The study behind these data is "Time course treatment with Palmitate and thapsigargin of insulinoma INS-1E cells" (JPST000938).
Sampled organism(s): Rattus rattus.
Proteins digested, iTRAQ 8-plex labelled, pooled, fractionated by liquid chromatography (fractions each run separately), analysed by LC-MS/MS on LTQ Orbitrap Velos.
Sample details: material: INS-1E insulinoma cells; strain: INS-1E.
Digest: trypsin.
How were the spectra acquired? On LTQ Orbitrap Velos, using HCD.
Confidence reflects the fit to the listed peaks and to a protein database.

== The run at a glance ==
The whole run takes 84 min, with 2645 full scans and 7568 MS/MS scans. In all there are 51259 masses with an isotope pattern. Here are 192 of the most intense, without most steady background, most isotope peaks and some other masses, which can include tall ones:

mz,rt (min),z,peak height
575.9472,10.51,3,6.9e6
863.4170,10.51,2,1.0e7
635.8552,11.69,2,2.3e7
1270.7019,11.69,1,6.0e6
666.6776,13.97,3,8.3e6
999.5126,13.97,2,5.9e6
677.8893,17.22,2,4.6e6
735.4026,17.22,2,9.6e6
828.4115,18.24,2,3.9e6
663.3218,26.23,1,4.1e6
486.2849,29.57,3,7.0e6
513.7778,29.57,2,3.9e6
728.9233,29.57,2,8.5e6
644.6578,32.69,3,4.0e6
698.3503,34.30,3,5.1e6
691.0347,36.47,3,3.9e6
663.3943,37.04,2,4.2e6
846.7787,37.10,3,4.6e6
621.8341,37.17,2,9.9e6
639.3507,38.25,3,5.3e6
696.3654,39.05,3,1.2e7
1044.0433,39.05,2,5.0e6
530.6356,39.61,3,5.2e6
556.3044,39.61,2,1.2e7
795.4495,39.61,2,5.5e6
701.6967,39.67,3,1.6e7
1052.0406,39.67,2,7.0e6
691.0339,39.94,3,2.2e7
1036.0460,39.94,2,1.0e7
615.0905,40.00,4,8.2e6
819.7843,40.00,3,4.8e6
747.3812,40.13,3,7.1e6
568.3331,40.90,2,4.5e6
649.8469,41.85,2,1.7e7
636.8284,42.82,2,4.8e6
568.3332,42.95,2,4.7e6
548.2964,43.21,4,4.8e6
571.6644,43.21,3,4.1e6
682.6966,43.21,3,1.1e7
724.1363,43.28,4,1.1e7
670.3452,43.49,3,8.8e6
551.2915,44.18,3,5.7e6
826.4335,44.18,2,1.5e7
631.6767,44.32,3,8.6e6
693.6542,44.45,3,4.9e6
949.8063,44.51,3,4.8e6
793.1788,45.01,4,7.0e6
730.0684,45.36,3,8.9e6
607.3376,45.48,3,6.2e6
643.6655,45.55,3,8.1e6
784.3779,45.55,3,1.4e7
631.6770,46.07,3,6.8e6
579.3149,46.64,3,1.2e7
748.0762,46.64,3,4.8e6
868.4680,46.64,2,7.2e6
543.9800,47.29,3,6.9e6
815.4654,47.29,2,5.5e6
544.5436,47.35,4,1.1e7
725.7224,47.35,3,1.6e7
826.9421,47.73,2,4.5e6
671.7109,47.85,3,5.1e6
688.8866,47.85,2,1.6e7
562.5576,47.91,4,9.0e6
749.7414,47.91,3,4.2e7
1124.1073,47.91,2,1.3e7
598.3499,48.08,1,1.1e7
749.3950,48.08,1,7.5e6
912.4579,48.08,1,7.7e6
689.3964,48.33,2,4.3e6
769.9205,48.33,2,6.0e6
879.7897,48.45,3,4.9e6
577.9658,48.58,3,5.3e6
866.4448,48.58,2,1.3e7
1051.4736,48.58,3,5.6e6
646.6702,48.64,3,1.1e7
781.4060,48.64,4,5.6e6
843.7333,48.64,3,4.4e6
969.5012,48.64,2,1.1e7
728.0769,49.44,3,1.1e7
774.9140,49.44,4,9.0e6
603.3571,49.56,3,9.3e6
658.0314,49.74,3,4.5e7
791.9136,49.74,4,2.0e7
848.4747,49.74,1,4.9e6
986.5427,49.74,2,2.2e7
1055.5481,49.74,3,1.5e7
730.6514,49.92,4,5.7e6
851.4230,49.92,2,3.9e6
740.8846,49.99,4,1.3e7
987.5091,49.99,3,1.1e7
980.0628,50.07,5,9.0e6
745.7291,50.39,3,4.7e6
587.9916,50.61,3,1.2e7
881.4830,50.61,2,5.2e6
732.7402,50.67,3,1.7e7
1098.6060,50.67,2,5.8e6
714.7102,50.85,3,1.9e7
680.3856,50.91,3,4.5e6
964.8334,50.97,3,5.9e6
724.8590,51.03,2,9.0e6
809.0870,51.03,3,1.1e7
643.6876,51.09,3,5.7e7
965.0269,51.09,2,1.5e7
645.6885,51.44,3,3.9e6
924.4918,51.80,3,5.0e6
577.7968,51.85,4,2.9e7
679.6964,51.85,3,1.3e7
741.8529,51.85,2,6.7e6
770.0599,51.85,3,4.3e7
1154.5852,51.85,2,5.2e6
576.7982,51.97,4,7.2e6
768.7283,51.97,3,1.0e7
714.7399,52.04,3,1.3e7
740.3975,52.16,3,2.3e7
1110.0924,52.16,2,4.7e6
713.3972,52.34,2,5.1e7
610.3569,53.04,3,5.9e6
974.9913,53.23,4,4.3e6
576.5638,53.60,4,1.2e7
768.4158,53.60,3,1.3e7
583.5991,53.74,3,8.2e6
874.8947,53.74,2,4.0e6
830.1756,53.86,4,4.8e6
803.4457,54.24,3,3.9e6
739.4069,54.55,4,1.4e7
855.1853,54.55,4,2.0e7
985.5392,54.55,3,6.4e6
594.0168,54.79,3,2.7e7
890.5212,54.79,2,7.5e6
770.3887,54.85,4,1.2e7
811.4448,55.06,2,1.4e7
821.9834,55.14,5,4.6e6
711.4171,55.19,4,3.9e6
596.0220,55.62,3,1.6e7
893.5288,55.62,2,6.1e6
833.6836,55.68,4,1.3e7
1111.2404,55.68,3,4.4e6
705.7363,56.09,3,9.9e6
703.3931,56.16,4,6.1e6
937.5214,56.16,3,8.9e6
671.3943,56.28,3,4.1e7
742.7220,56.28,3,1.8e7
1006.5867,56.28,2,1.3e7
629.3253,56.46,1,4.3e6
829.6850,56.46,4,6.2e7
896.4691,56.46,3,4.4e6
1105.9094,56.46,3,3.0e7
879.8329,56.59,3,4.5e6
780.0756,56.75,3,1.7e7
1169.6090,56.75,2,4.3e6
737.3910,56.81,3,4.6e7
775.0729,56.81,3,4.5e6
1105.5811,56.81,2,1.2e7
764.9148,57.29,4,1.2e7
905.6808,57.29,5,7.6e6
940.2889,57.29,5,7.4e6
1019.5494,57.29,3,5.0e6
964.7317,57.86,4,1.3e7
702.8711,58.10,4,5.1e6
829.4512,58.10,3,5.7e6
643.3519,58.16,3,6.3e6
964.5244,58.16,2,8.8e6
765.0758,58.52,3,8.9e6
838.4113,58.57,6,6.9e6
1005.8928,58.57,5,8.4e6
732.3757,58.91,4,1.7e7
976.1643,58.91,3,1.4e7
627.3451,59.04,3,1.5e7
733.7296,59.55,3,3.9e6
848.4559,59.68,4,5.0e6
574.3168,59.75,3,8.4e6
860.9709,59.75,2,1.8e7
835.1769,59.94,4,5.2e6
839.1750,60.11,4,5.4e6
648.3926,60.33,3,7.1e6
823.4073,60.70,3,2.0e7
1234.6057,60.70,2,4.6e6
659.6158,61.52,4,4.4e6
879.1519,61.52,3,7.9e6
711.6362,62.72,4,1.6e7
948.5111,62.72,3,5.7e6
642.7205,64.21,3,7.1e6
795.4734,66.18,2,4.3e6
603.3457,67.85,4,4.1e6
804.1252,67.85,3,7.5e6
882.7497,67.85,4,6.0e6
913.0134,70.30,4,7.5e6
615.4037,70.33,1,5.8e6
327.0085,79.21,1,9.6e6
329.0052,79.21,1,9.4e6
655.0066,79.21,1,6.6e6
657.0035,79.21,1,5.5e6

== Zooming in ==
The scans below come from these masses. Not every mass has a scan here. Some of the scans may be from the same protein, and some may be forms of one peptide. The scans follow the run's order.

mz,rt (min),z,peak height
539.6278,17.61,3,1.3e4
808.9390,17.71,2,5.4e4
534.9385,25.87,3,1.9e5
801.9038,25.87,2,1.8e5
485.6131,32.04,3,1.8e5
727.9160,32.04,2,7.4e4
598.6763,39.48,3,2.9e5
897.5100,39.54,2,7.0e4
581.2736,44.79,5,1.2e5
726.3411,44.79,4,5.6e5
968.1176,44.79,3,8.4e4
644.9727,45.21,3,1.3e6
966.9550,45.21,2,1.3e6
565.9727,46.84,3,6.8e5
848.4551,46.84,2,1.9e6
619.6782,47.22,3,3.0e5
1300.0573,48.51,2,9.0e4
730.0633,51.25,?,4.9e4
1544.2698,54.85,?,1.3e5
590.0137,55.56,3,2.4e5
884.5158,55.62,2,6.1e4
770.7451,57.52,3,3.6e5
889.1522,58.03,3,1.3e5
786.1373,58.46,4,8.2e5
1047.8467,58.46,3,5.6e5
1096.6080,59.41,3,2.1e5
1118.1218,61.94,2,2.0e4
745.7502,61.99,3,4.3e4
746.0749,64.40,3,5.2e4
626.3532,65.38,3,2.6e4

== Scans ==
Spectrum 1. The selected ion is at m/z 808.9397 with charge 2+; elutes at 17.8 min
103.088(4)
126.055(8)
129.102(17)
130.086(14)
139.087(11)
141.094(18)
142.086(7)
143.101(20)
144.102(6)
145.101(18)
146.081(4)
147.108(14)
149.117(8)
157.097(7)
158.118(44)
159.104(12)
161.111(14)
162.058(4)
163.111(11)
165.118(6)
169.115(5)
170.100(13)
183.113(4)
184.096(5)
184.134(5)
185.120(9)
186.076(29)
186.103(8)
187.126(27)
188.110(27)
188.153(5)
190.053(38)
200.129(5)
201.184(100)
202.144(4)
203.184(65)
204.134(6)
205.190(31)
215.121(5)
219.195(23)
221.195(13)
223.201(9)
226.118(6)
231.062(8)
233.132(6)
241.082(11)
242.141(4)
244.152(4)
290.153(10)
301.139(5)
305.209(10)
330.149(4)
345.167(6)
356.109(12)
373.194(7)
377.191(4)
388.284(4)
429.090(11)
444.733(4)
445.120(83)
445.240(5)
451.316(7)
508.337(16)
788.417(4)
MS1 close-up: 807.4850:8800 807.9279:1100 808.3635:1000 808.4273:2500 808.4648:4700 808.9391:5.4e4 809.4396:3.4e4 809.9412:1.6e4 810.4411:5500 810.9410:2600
Suggested sequence: (ac)-M(ox)DDK(itraq8)ASVGK(itraq8)
Probability: 0.90
Annotated peaks: 162.058: a_1; 190.053: b_1; 241.082: b_2-CH4SO; 305.209: whole tag; 356.109: b_3-CH4SO; 451.316: y_1; 508.337: y_2; 788.417: b_4-CH4SO

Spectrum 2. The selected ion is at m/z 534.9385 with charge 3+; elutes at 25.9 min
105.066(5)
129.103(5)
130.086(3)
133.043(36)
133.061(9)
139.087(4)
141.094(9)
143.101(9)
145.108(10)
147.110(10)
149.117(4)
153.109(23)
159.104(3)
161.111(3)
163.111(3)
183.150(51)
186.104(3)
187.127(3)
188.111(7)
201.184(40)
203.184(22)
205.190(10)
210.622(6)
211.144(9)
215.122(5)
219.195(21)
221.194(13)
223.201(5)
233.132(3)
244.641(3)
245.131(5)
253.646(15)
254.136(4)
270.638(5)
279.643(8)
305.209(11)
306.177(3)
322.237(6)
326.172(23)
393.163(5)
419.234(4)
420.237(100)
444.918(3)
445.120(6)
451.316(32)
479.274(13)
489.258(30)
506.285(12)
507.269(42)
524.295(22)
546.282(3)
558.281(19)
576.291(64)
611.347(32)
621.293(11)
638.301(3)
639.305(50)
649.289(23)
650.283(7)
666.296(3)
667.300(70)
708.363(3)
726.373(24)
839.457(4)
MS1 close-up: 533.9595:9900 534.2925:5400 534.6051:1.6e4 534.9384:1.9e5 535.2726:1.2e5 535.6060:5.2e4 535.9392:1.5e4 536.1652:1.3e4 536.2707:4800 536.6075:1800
Suggested sequence: (itraq8)-DSC(cam)PLDC(cam)K(itraq8)
Probability: 0.99
Annotated peaks: 133.043: imm C(cam); 183.150: PL-CO internal; 211.144: PL internal; 305.209: whole tag; 306.177: y_2 2+; 326.172: PLD internal; 420.237: b_1; 451.316: y_1; 479.274: a_2; 489.258: b_2-H2O; 507.269: b_2; 611.347: y_2; 639.305: a_3; 649.289: b_3-H2O; 650.283: b_3-H2O isotope; 667.300: b_3; 708.363: y_3-H2O; 726.373: y_3; 839.457: y_4

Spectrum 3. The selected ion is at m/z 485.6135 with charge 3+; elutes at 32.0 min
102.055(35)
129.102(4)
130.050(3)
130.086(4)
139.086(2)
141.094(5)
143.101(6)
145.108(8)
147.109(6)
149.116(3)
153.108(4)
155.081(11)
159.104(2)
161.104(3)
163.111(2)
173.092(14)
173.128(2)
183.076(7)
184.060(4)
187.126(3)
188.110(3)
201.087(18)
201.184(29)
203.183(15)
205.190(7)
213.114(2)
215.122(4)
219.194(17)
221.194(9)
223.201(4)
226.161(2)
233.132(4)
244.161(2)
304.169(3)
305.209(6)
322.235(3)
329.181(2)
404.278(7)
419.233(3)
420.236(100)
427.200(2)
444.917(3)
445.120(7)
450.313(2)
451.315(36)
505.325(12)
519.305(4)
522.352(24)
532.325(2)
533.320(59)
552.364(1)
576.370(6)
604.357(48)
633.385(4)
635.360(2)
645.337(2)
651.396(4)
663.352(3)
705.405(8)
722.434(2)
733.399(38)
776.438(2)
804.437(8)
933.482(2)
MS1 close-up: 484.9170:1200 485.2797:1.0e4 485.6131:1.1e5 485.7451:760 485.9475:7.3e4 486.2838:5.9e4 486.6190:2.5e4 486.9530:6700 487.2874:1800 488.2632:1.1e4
Suggested sequence: (itraq8)-DLAEAEAK(itraq8)
Probability: 0.99
Annotated peaks: 102.055: imm E; 173.092: AE-CO internal; 183.076: AE-H2O internal; 201.087: AE internal; 226.161: y_1 2+; 305.209: whole tag; 420.236: b_1; 451.315: y_1; 505.325: a_2; 522.352: y_2; 533.320: b_2; 604.357: b_3; 633.385: y_3-H2O; 651.396: y_3; 705.405: y_4-NH3; 722.434: y_4; 733.399: b_4; 776.438: a_5; 804.437: b_5; 933.482: b_6

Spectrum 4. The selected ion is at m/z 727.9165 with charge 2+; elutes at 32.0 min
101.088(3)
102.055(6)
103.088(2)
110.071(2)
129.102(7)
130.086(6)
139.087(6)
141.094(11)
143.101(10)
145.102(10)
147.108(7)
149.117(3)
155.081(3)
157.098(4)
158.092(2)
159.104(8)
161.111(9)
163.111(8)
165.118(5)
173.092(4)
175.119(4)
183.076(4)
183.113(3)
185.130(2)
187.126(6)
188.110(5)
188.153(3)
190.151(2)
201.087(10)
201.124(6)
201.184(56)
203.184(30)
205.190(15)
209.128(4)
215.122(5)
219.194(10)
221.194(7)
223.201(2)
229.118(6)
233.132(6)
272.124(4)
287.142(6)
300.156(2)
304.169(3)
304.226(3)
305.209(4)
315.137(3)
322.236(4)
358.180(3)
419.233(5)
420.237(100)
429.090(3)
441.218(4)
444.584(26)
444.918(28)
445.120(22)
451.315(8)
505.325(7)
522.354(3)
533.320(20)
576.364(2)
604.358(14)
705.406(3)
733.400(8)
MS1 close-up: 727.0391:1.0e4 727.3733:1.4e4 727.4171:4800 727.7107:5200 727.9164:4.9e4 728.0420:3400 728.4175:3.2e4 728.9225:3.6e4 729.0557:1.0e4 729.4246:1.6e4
Same neutral mass as scan 3, in a different charge state and at about the same time. Recurring here: that scan's b_1, b_2, b_3, b_4, y_1 and y_2.
Suggested sequence: (itraq8)-DLAEAEAK(itraq8)
Probability: 0.99
Annotated peaks: 102.055: imm E; 272.124: AEA internal; 305.209: whole tag; 420.237: b_1; 451.315: y_1; 505.325: a_2; 522.354: y_2; 533.320: b_2; 576.364: a_3; 604.358: b_3; 705.406: y_4-NH3; 733.400: b_4

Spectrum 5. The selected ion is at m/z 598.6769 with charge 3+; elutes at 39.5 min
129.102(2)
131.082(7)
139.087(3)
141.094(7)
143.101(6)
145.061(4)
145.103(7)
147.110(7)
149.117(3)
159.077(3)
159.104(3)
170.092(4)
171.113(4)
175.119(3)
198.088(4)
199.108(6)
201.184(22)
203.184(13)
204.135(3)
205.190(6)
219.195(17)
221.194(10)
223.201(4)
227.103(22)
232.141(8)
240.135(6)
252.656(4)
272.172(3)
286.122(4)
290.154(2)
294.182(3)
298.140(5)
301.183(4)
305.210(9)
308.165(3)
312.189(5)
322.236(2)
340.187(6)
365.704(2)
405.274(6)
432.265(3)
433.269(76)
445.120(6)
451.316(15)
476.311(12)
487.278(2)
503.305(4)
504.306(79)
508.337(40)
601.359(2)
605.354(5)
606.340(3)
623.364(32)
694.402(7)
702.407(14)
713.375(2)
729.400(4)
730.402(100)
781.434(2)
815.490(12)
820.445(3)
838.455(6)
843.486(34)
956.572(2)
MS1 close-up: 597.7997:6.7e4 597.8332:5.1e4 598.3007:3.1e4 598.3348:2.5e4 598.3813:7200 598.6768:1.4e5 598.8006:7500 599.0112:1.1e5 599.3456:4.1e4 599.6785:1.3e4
Suggested sequence: (itraq8)-QAPEILGSAN(deam)GK(itraq8)
Probability: 0.99
Annotated peaks: 131.082: SA-CO internal; 145.061: GS internal; 159.077: SA internal; 171.113: LG internal; 199.108: PE-CO internal; 227.103: PE internal; 298.140: APE internal; 305.210: whole tag; 312.189: y_3 2+; 340.187: PEI internal; 405.274: a_1; 433.269: b_1; 451.316: y_1; 476.311: a_2; 487.278: b_2-NH3; 504.306: b_2; 508.337: y_2; 601.359: b_3; 605.354: y_3-H2O; 606.340: y_3-NH3; 623.364: y_3; 694.402: y_4; 702.407: a_4; 713.375: b_4-NH3; 730.402: b_4; 781.434: y_5; 815.490: a_5; 820.445: y_6-H2O; 838.455: y_6; 843.486: b_5; 956.572: b_6

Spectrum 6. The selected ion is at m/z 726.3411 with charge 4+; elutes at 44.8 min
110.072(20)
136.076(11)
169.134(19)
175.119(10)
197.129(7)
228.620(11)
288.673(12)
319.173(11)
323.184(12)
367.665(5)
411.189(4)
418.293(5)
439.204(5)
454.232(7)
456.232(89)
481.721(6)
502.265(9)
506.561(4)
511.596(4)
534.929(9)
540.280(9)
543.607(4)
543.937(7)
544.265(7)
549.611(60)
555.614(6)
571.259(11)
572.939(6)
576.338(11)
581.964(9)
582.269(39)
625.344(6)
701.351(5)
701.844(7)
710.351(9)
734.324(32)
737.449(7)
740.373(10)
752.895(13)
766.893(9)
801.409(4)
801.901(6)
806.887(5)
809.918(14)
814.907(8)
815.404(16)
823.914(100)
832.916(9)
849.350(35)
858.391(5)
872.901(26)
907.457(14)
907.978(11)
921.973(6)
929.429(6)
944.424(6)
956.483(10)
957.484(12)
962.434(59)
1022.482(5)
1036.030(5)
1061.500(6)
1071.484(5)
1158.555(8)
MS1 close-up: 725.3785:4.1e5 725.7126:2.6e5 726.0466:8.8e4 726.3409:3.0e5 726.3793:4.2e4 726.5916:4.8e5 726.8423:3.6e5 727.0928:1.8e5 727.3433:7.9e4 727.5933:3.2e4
Suggested sequence: (itraq8)-RDS(ph)FDDRGPSLNPVLDYDHGSR
Probability: 0.98
Annotated peaks: 110.072: imm H; 136.076: imm Y; 169.134: PV-CO internal; 175.119: y_1; 197.129: PV internal; 228.620: y_4 2+; 288.673: b_2 2+; 319.173: y_3; 323.184: b_3-H3PO4 2+; 367.665: y_6 2+; 439.204: y_4-NH3; 454.232: b_5-H3PO4 2+; 456.232: y_4; 481.721: y_8 2+; 506.561: b_10 3+; 571.259: y_5; 576.338: b_2; 582.269: b_12 3+; 701.844: precursor-H3PO4 4+; 710.351: b_10-H3PO4 2+; 734.324: y_6; 766.893: b_11-H3PO4 2+; 823.914: b_12-H3PO4 2+; 849.350: y_7; 872.901: b_12 2+; 907.457: b_5-H3PO4; 921.973: b_14-H3PO4 2+; 944.424: y_8-H2O; 962.434: y_8; 1022.482: b_6-H3PO4; 1036.030: b_16-H3PO4 2+; 1061.500: y_9; 1158.555: y_10

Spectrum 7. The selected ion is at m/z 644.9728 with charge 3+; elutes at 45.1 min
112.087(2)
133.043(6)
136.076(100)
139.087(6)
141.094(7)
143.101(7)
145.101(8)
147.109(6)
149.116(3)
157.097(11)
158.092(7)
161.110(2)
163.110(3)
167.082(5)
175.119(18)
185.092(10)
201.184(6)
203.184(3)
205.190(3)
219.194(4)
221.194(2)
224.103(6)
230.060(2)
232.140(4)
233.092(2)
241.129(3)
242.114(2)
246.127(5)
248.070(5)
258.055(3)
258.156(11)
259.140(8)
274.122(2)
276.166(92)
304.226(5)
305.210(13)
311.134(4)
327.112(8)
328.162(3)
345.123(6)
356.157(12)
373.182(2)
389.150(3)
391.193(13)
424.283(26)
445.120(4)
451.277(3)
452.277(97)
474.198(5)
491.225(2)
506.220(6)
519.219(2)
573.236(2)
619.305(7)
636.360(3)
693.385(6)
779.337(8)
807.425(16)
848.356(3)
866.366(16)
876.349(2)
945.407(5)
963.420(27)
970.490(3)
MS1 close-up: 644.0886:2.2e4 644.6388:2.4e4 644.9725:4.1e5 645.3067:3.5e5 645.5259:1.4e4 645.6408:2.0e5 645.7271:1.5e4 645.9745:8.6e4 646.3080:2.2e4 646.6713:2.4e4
Suggested sequence: (itraq8)-FPSGNYPSC(cam)LDDTR
Probability: 0.99
Annotated peaks: 112.087: imm R-NH3; 133.043: imm C(cam); 136.076: imm Y; 157.097: PS-CO internal; 158.092: y_1-NH3; 167.082: PS-H2O internal; 175.119: y_1; 185.092: PS internal; 224.103: PSG-H2O internal; 230.060: SC(cam)-H2O internal; 242.114: PSG internal; 246.127: C(cam)L-CO internal; 248.070: SC(cam) internal; 258.156: y_2-H2O; 259.140: y_2-NH3; 274.122: C(cam)L internal; 276.166: y_2; 305.210: whole tag; 327.112: PSC(cam)-H2O internal; 345.123: PSC(cam) internal; 356.157: PSGN internal; 373.182: y_3-H2O; 389.150: C(cam)LD internal; 391.193: y_3; 424.283: a_1; 452.277: b_1; 506.220: y_4; 519.219: PSGNY internal; 573.236: PSC(cam)LD internal; 619.305: y_5; 636.360: b_3; 693.385: b_4; 779.337: y_6; 807.425: b_5; 848.356: y_7-H2O; 866.366: y_7; 945.407: y_8-H2O; 963.420: y_8; 970.490: b_6

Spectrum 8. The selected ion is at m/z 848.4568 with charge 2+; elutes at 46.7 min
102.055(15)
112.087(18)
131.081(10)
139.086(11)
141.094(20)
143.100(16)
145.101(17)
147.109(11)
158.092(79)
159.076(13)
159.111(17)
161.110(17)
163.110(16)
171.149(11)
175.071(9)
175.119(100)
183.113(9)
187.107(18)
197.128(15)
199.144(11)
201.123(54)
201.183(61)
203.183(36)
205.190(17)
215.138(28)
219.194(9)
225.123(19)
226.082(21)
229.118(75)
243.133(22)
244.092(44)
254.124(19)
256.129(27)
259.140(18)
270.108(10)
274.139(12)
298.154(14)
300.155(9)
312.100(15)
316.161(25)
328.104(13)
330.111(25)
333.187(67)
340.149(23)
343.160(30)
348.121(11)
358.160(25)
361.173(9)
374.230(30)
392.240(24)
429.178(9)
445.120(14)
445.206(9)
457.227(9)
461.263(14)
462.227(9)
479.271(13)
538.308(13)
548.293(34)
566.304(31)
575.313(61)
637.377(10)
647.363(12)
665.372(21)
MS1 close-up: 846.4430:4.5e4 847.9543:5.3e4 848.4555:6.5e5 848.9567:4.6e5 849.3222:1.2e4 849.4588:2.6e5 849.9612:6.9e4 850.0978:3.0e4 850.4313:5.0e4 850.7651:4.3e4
Suggested sequence: (itraq8)-SSSVVELDLEGTR
Probability: 0.99
Annotated peaks: 102.055: imm E; 112.087: imm R-NH3; 158.092: y_1-NH3; 175.119: y_1; 256.129: SSV-H2O internal; 259.140: y_2-NH3; 274.139: SSV internal; 300.155: LEG internal; 316.161: y_3-NH3; 333.187: y_3; 340.149: ELD-H2O internal; 358.160: ELD internal; 392.240: b_1; 445.206: y_4-NH3; 457.227: VELD internal; 461.263: b_2-H2O; 462.227: y_4; 479.271: b_2; 538.308: a_3; 548.293: b_3-H2O; 566.304: b_3; 575.313: y_5; 637.377: a_4; 647.363: b_4-H2O; 665.372: b_4

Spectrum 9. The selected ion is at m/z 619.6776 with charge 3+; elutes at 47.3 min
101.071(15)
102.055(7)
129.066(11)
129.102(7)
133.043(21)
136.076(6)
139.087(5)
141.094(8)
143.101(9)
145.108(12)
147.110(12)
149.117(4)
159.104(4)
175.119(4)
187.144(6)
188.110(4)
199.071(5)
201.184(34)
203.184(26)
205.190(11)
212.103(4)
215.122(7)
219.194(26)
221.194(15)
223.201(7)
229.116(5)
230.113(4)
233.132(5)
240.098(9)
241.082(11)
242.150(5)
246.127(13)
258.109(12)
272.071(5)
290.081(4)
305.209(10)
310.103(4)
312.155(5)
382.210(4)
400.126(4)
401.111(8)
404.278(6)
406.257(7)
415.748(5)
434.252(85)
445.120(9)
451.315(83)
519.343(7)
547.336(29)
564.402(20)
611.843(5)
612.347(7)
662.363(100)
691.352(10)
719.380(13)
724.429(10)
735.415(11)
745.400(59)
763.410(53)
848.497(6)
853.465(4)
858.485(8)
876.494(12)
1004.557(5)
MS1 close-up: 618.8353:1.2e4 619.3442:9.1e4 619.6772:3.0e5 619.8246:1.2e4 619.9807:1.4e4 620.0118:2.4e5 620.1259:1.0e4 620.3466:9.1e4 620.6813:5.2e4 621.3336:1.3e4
Suggested sequence: (itraq8)-ELDTIQEC(cam)IK(itraq8)
Probability: 0.99
Annotated peaks: 101.071: imm Q; 102.055: imm E; 133.043: imm C(cam); 229.116: LD internal; 230.113: QE-CO internal; 240.098: QE-H2O internal; 242.150: IQ internal; 258.109: QE internal; 272.071: EC(cam)-H2O internal; 290.081: EC(cam) internal; 305.209: whole tag; 406.257: a_1; 434.252: b_1; 451.315: y_1; 519.343: a_2; 547.336: b_2; 564.402: y_2; 662.363: b_3; 724.429: y_3; 735.415: a_4; 745.400: b_4-H2O; 763.410: b_4; 848.497: a_5; 853.465: y_4; 858.485: b_5-H2O; 876.494: b_5; 1004.557: b_6

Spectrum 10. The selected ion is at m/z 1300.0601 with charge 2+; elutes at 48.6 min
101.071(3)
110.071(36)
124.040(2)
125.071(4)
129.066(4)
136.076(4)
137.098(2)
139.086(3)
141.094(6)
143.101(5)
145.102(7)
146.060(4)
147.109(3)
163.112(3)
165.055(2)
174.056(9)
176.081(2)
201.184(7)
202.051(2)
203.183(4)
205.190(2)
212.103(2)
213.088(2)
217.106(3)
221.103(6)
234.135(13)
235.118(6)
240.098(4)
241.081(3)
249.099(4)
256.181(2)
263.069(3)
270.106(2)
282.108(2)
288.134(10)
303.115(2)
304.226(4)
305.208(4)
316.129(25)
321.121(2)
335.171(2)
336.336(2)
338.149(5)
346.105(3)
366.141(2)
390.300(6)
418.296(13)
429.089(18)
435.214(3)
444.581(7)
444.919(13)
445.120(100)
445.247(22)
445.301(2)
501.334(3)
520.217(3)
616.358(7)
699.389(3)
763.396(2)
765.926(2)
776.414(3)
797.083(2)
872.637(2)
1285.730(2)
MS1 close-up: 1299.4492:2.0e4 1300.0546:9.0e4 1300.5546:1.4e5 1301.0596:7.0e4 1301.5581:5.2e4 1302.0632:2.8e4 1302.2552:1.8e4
Suggested sequence: no peptide assigned

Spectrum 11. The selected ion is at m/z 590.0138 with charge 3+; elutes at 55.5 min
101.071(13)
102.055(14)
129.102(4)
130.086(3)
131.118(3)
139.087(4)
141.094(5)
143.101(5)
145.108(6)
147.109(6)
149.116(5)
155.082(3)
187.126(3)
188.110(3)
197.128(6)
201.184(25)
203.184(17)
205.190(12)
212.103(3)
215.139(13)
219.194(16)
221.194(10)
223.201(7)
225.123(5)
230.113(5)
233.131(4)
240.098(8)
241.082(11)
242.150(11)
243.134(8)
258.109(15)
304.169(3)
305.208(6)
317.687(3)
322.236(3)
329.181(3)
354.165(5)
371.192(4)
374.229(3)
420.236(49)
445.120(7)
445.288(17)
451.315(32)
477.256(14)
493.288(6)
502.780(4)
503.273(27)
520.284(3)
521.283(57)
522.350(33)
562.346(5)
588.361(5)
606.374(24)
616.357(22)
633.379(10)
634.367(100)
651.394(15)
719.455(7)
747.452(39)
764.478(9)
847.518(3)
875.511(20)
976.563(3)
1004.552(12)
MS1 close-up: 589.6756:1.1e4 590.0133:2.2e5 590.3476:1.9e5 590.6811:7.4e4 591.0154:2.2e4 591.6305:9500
Suggested sequence: (itraq8)-DTLLQELEAK(itraq8)
Probability: 0.99
Annotated peaks: 101.071: imm Q; 102.055: imm E; 197.128: TL-H2O internal; 215.139: TL internal; 225.123: EL-H2O internal; 230.113: QE-CO internal; 240.098: QE-H2O internal; 242.150: LQ internal; 243.134: EL internal; 258.109: QE internal; 305.208: whole tag; 317.687: y_3-NH3 2+; 371.192: LQE internal; 374.229: y_4-NH3 2+; 420.236: b_1; 451.315: y_1; 493.288: a_2; 502.780: y_6-NH3 2+; 503.273: b_2-H2O; 521.283: b_2; 522.350: y_2; 606.374: a_3; 616.357: b_3-H2O; 633.379: y_3-H2O; 634.367: b_3; 651.394: y_3; 719.455: a_4; 747.452: b_4; 764.478: y_4; 847.518: a_5; 875.511: b_5; 976.563: a_6; 1004.552: b_6

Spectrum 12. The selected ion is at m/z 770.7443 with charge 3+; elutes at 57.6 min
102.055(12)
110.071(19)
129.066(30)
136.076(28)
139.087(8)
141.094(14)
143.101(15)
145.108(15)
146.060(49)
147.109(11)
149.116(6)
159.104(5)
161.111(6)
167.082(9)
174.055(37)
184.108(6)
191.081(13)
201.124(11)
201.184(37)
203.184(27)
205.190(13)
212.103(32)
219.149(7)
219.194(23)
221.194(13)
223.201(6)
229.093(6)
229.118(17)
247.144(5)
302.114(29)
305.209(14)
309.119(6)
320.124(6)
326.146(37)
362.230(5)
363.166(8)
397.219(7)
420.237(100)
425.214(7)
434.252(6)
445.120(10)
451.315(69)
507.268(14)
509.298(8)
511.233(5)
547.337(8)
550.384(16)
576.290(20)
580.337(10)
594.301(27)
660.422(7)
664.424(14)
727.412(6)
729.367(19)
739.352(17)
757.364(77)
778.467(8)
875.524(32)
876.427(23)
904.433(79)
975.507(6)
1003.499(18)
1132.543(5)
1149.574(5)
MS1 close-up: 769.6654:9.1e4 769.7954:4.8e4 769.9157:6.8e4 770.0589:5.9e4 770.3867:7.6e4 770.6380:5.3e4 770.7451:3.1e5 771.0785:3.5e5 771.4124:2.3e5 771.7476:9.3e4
Suggested sequence: unassigned

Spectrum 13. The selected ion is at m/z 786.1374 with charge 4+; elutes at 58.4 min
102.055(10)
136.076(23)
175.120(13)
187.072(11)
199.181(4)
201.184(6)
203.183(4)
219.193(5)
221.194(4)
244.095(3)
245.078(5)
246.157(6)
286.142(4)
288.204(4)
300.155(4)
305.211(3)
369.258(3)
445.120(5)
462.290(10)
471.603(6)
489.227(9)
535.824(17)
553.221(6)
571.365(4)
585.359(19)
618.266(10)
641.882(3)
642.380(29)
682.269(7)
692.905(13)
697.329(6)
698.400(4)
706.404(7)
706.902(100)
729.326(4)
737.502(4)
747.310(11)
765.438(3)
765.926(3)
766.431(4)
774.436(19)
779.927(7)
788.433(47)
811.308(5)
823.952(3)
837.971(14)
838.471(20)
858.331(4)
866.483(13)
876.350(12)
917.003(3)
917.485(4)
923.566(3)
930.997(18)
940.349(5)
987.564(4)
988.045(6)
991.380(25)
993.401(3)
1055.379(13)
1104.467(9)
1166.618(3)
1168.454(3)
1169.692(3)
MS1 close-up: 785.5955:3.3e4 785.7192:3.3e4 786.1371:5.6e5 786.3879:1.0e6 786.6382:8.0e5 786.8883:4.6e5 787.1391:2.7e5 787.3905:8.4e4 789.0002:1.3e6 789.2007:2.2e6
Suggested sequence: (itraq8)-K(itraq8)GEFVNEYVGELIDEEEC(cam)M(ox)AR
Probability: 0.99
Annotated peaks: 102.055: imm E; 136.076: imm Y; 175.120: y_1; 187.072: GE internal; 244.095: NE internal; 245.078: DE internal; 246.157: y_2; 286.142: VGE internal; 300.155: GEL internal; 305.211: whole tag; 369.258: b_1 2+; 462.290: b_3 2+; 489.227: y_4-CH4SO; 535.824: b_4 2+; 553.221: y_4; 585.359: b_5 2+; 618.266: y_5-CH4SO; 642.380: b_6 2+; 682.269: y_5; 698.400: b_7-NH3 2+; 706.902: b_7 2+; 737.502: b_1; 747.310: y_6-CH4SO; 779.927: b_8-NH3 2+; 788.433: b_8 2+; 811.308: y_6; 837.971: b_9 2+; 838.471: b_9 2+ isotope; 866.483: b_10 2+; 876.350: y_7-CH4SO; 923.566: b_3; 930.997: b_11 2+; 940.349: y_7; 991.380: y_8-CH4SO; 1055.379: y_8; 1104.467: y_9-CH4SO; 1168.454: y_9; 1169.692: b_5

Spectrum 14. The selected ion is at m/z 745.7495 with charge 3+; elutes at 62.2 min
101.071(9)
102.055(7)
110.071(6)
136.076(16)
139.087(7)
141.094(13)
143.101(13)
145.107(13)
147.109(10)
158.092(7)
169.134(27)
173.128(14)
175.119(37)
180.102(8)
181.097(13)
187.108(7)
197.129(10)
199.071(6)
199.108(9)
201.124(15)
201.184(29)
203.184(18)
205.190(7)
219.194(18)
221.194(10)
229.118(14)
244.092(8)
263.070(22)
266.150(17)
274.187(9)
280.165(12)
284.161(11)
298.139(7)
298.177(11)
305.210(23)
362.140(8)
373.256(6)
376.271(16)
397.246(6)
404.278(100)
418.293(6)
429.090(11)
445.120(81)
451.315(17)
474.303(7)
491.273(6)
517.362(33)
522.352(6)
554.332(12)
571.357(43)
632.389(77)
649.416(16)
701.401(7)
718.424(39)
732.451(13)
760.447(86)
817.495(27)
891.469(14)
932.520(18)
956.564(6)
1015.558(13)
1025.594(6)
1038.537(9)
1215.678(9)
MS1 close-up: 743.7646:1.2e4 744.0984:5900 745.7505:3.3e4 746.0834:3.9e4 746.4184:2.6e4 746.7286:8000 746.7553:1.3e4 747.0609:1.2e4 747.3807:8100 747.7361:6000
Suggested sequence: (itraq8)-VLDQPVSLM(ox)DVFPTVVR
Probability: 0.99
Annotated peaks: 101.071: imm Q; 158.092: y_1-NH3; 169.134: PV-CO internal; 173.128: SL-CO internal; 175.119: y_1; 181.097: PT-H2O internal; 187.108: VS internal; 197.129: PV internal; 199.108: PT internal; 201.124: SL internal; 229.118: LD internal; 244.092: DQ internal; 263.070: M(ox)D internal; 266.150: PVS-H2O internal; 274.187: y_2; 280.165: PTV-H2O internal; 284.161: PVS internal; 298.177: PTV internal; 305.210: whole tag; 362.140: M(ox)DV internal; 373.256: y_3; 397.246: PVSL internal; 404.278: b_1; 474.303: y_4; 517.362: b_2; 554.332: y_5-NH3; 571.357: y_5; 632.389: b_3; 701.401: y_6-NH3; 718.424: y_6; 732.451: a_4; 760.447: b_4; 817.495: y_7; 932.520: y_8; 956.564: b_6; 1015.558: y_9-CH4SO; 1025.594: b_7-H2O; 1215.678: y_11-CH4SO

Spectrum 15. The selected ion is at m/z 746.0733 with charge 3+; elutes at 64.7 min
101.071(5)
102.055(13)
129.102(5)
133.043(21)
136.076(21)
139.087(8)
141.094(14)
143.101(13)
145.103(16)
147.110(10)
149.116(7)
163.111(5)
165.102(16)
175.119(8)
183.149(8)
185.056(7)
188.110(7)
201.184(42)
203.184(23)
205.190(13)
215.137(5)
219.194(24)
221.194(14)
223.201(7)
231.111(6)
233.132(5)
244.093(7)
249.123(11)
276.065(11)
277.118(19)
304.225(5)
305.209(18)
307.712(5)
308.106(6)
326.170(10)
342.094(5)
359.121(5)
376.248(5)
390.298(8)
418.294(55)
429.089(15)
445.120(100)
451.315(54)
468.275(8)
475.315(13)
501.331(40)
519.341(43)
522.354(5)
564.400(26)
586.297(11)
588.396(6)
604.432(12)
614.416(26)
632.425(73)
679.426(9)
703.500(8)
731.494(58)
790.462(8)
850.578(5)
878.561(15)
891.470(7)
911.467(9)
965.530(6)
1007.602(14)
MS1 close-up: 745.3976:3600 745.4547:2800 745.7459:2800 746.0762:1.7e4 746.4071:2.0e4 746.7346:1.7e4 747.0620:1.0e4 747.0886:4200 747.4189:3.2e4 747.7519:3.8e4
Suggested sequence: (itraq8)-LTLVFEFC(cam)DQDLK(itraq8)
Probability: 0.99
Annotated peaks: 101.071: imm Q; 102.055: imm E; 133.043: imm C(cam); 215.137: TL internal; 244.093: DQ internal; 249.123: FE-CO internal; 276.065: C(cam)D internal; 277.118: FE internal; 305.209: whole tag; 308.106: FC(cam) internal; 359.121: DQD internal; 390.298: a_1; 418.294: b_1; 451.315: y_1; 501.331: b_2-H2O; 519.341: b_2; 564.400: y_2; 604.432: a_3; 614.416: b_3-H2O; 632.425: b_3; 679.426: y_3; 703.500: a_4; 731.494: b_4; 790.462: y_4-NH3; 850.578: a_5; 878.561: b_5; 1007.602: b_6

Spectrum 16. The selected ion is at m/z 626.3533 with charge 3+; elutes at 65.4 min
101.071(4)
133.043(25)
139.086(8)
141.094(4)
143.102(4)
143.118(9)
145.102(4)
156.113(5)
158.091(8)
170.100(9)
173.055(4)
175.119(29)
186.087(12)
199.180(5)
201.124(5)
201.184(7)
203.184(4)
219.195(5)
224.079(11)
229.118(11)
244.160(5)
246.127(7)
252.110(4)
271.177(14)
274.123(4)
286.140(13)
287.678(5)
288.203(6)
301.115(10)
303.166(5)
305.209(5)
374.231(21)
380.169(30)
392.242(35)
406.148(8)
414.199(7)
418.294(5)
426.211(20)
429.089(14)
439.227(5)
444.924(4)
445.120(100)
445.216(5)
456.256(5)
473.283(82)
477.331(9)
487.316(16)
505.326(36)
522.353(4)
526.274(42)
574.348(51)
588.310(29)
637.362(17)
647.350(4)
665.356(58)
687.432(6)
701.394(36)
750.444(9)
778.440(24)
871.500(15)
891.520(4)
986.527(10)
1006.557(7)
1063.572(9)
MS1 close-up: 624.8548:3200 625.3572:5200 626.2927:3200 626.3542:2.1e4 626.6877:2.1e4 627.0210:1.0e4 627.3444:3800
Suggested sequence: (itraq8)-SLC(cam)LLDGILDGQIR
Probability: 0.99
Annotated peaks: 101.071: imm Q; 133.043: imm C(cam); 158.091: y_1-NH3; 173.055: DG internal; 175.119: y_1; 186.087: GQ internal; 201.124: LD-CO internal; 229.118: LD internal; 246.127: LC(cam)-CO internal; 271.177: y_2-NH3; 274.123: LC(cam) internal; 286.140: LDG internal; 288.203: y_2; 301.115: DGQ internal; 305.209: whole tag; 392.242: b_1; 414.199: LDGQ internal; 456.256: y_4-NH3; 473.283: y_4; 477.331: a_2; 487.316: b_2-H2O; 505.326: b_2; 588.310: y_5; 637.362: a_3; 647.350: b_3-H2O; 665.356: b_3; 701.394: y_6; 750.444: a_4; 778.440: b_4; 871.500: y_8; 891.520: b_5; 986.527: y_9; 1006.557: b_6; 1063.572: b_7

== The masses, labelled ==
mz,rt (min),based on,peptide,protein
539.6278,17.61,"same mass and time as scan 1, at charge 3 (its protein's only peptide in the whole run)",(ac)-M(ox)DDK(itraq8)ASVGK(itraq8),Rabgap1 (rests on one peptide)
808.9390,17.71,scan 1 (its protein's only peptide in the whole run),(ac)-M(ox)DDK(itraq8)ASVGK(itraq8),Rabgap1 (rests on one peptide)
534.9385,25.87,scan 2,(itraq8)-DSC(cam)PLDC(cam)K(itraq8),Srsf3
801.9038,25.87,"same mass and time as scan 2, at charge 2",(itraq8)-DSC(cam)PLDC(cam)K(itraq8),Srsf3
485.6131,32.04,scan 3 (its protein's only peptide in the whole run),(itraq8)-DLAEAEAK(itraq8),Parp14 (rests on one peptide)
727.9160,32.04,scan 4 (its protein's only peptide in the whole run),(itraq8)-DLAEAEAK(itraq8),Parp14 (rests on one peptide)
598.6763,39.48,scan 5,(itraq8)-QAPEILGSAN(deam)GK(itraq8),Nsd2
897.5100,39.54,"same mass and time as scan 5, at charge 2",(itraq8)-QAPEILGSAN(deam)GK(itraq8),Nsd2
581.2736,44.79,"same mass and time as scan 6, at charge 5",(itraq8)-RDS(ph)FDDRGPSLNPVLDYDHGSR,Matr3
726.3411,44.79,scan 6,(itraq8)-RDS(ph)FDDRGPSLNPVLDYDHGSR,Matr3
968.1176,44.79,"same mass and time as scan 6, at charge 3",(itraq8)-RDS(ph)FDDRGPSLNPVLDYDHGSR,Matr3
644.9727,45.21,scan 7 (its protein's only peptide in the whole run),(itraq8)-FPSGNYPSC(cam)LDDTR,Lancl1 (rests on one peptide)
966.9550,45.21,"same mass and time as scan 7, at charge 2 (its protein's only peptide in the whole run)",(itraq8)-FPSGNYPSC(cam)LDDTR,Lancl1 (rests on one peptide)
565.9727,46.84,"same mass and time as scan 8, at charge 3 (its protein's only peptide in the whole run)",(itraq8)-SSSVVELDLEGTR,Larp7 (rests on one peptide)
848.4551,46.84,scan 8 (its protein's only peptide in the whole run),(itraq8)-SSSVVELDLEGTR,Larp7 (rests on one peptide)
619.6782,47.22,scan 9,(itraq8)-ELDTIQEC(cam)IK(itraq8),Uaca
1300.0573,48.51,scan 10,unknown,-
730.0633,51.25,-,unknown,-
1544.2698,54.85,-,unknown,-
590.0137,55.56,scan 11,(itraq8)-DTLLQELEAK(itraq8),Gcc2
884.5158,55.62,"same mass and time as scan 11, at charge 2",(itraq8)-DTLLQELEAK(itraq8),Gcc2
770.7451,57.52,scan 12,unknown,-
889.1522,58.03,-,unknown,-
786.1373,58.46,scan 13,(itraq8)-K(itraq8)GEFVNEYVGELIDEEEC(cam)M(ox)AR,Nsd2
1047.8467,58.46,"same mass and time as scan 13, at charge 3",(itraq8)-K(itraq8)GEFVNEYVGELIDEEEC(cam)M(ox)AR,Nsd2
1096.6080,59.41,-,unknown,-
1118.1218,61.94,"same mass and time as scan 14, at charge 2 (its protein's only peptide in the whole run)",(itraq8)-VLDQPVSLM(ox)DVFPTVVR,Arsl (rests on one peptide)
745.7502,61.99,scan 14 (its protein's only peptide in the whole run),(itraq8)-VLDQPVSLM(ox)DVFPTVVR,Arsl (rests on one peptide)
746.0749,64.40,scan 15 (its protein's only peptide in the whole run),(itraq8)-LTLVFEFC(cam)DQDLK(itraq8),Cdk5 (rests on one peptide)
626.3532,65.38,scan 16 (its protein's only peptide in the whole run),(itraq8)-SLC(cam)LLDGILDGQIR,Hdac10 (rests on one peptide)

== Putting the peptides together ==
- Scans 5 and 13: 2 peptides of Nuclear receptor binding SET domain protein 2 (Nsd2, D4A9J4, Rattus norvegicus). These scans cover residues 23-34 and 1025-1045 of its 1305 residues.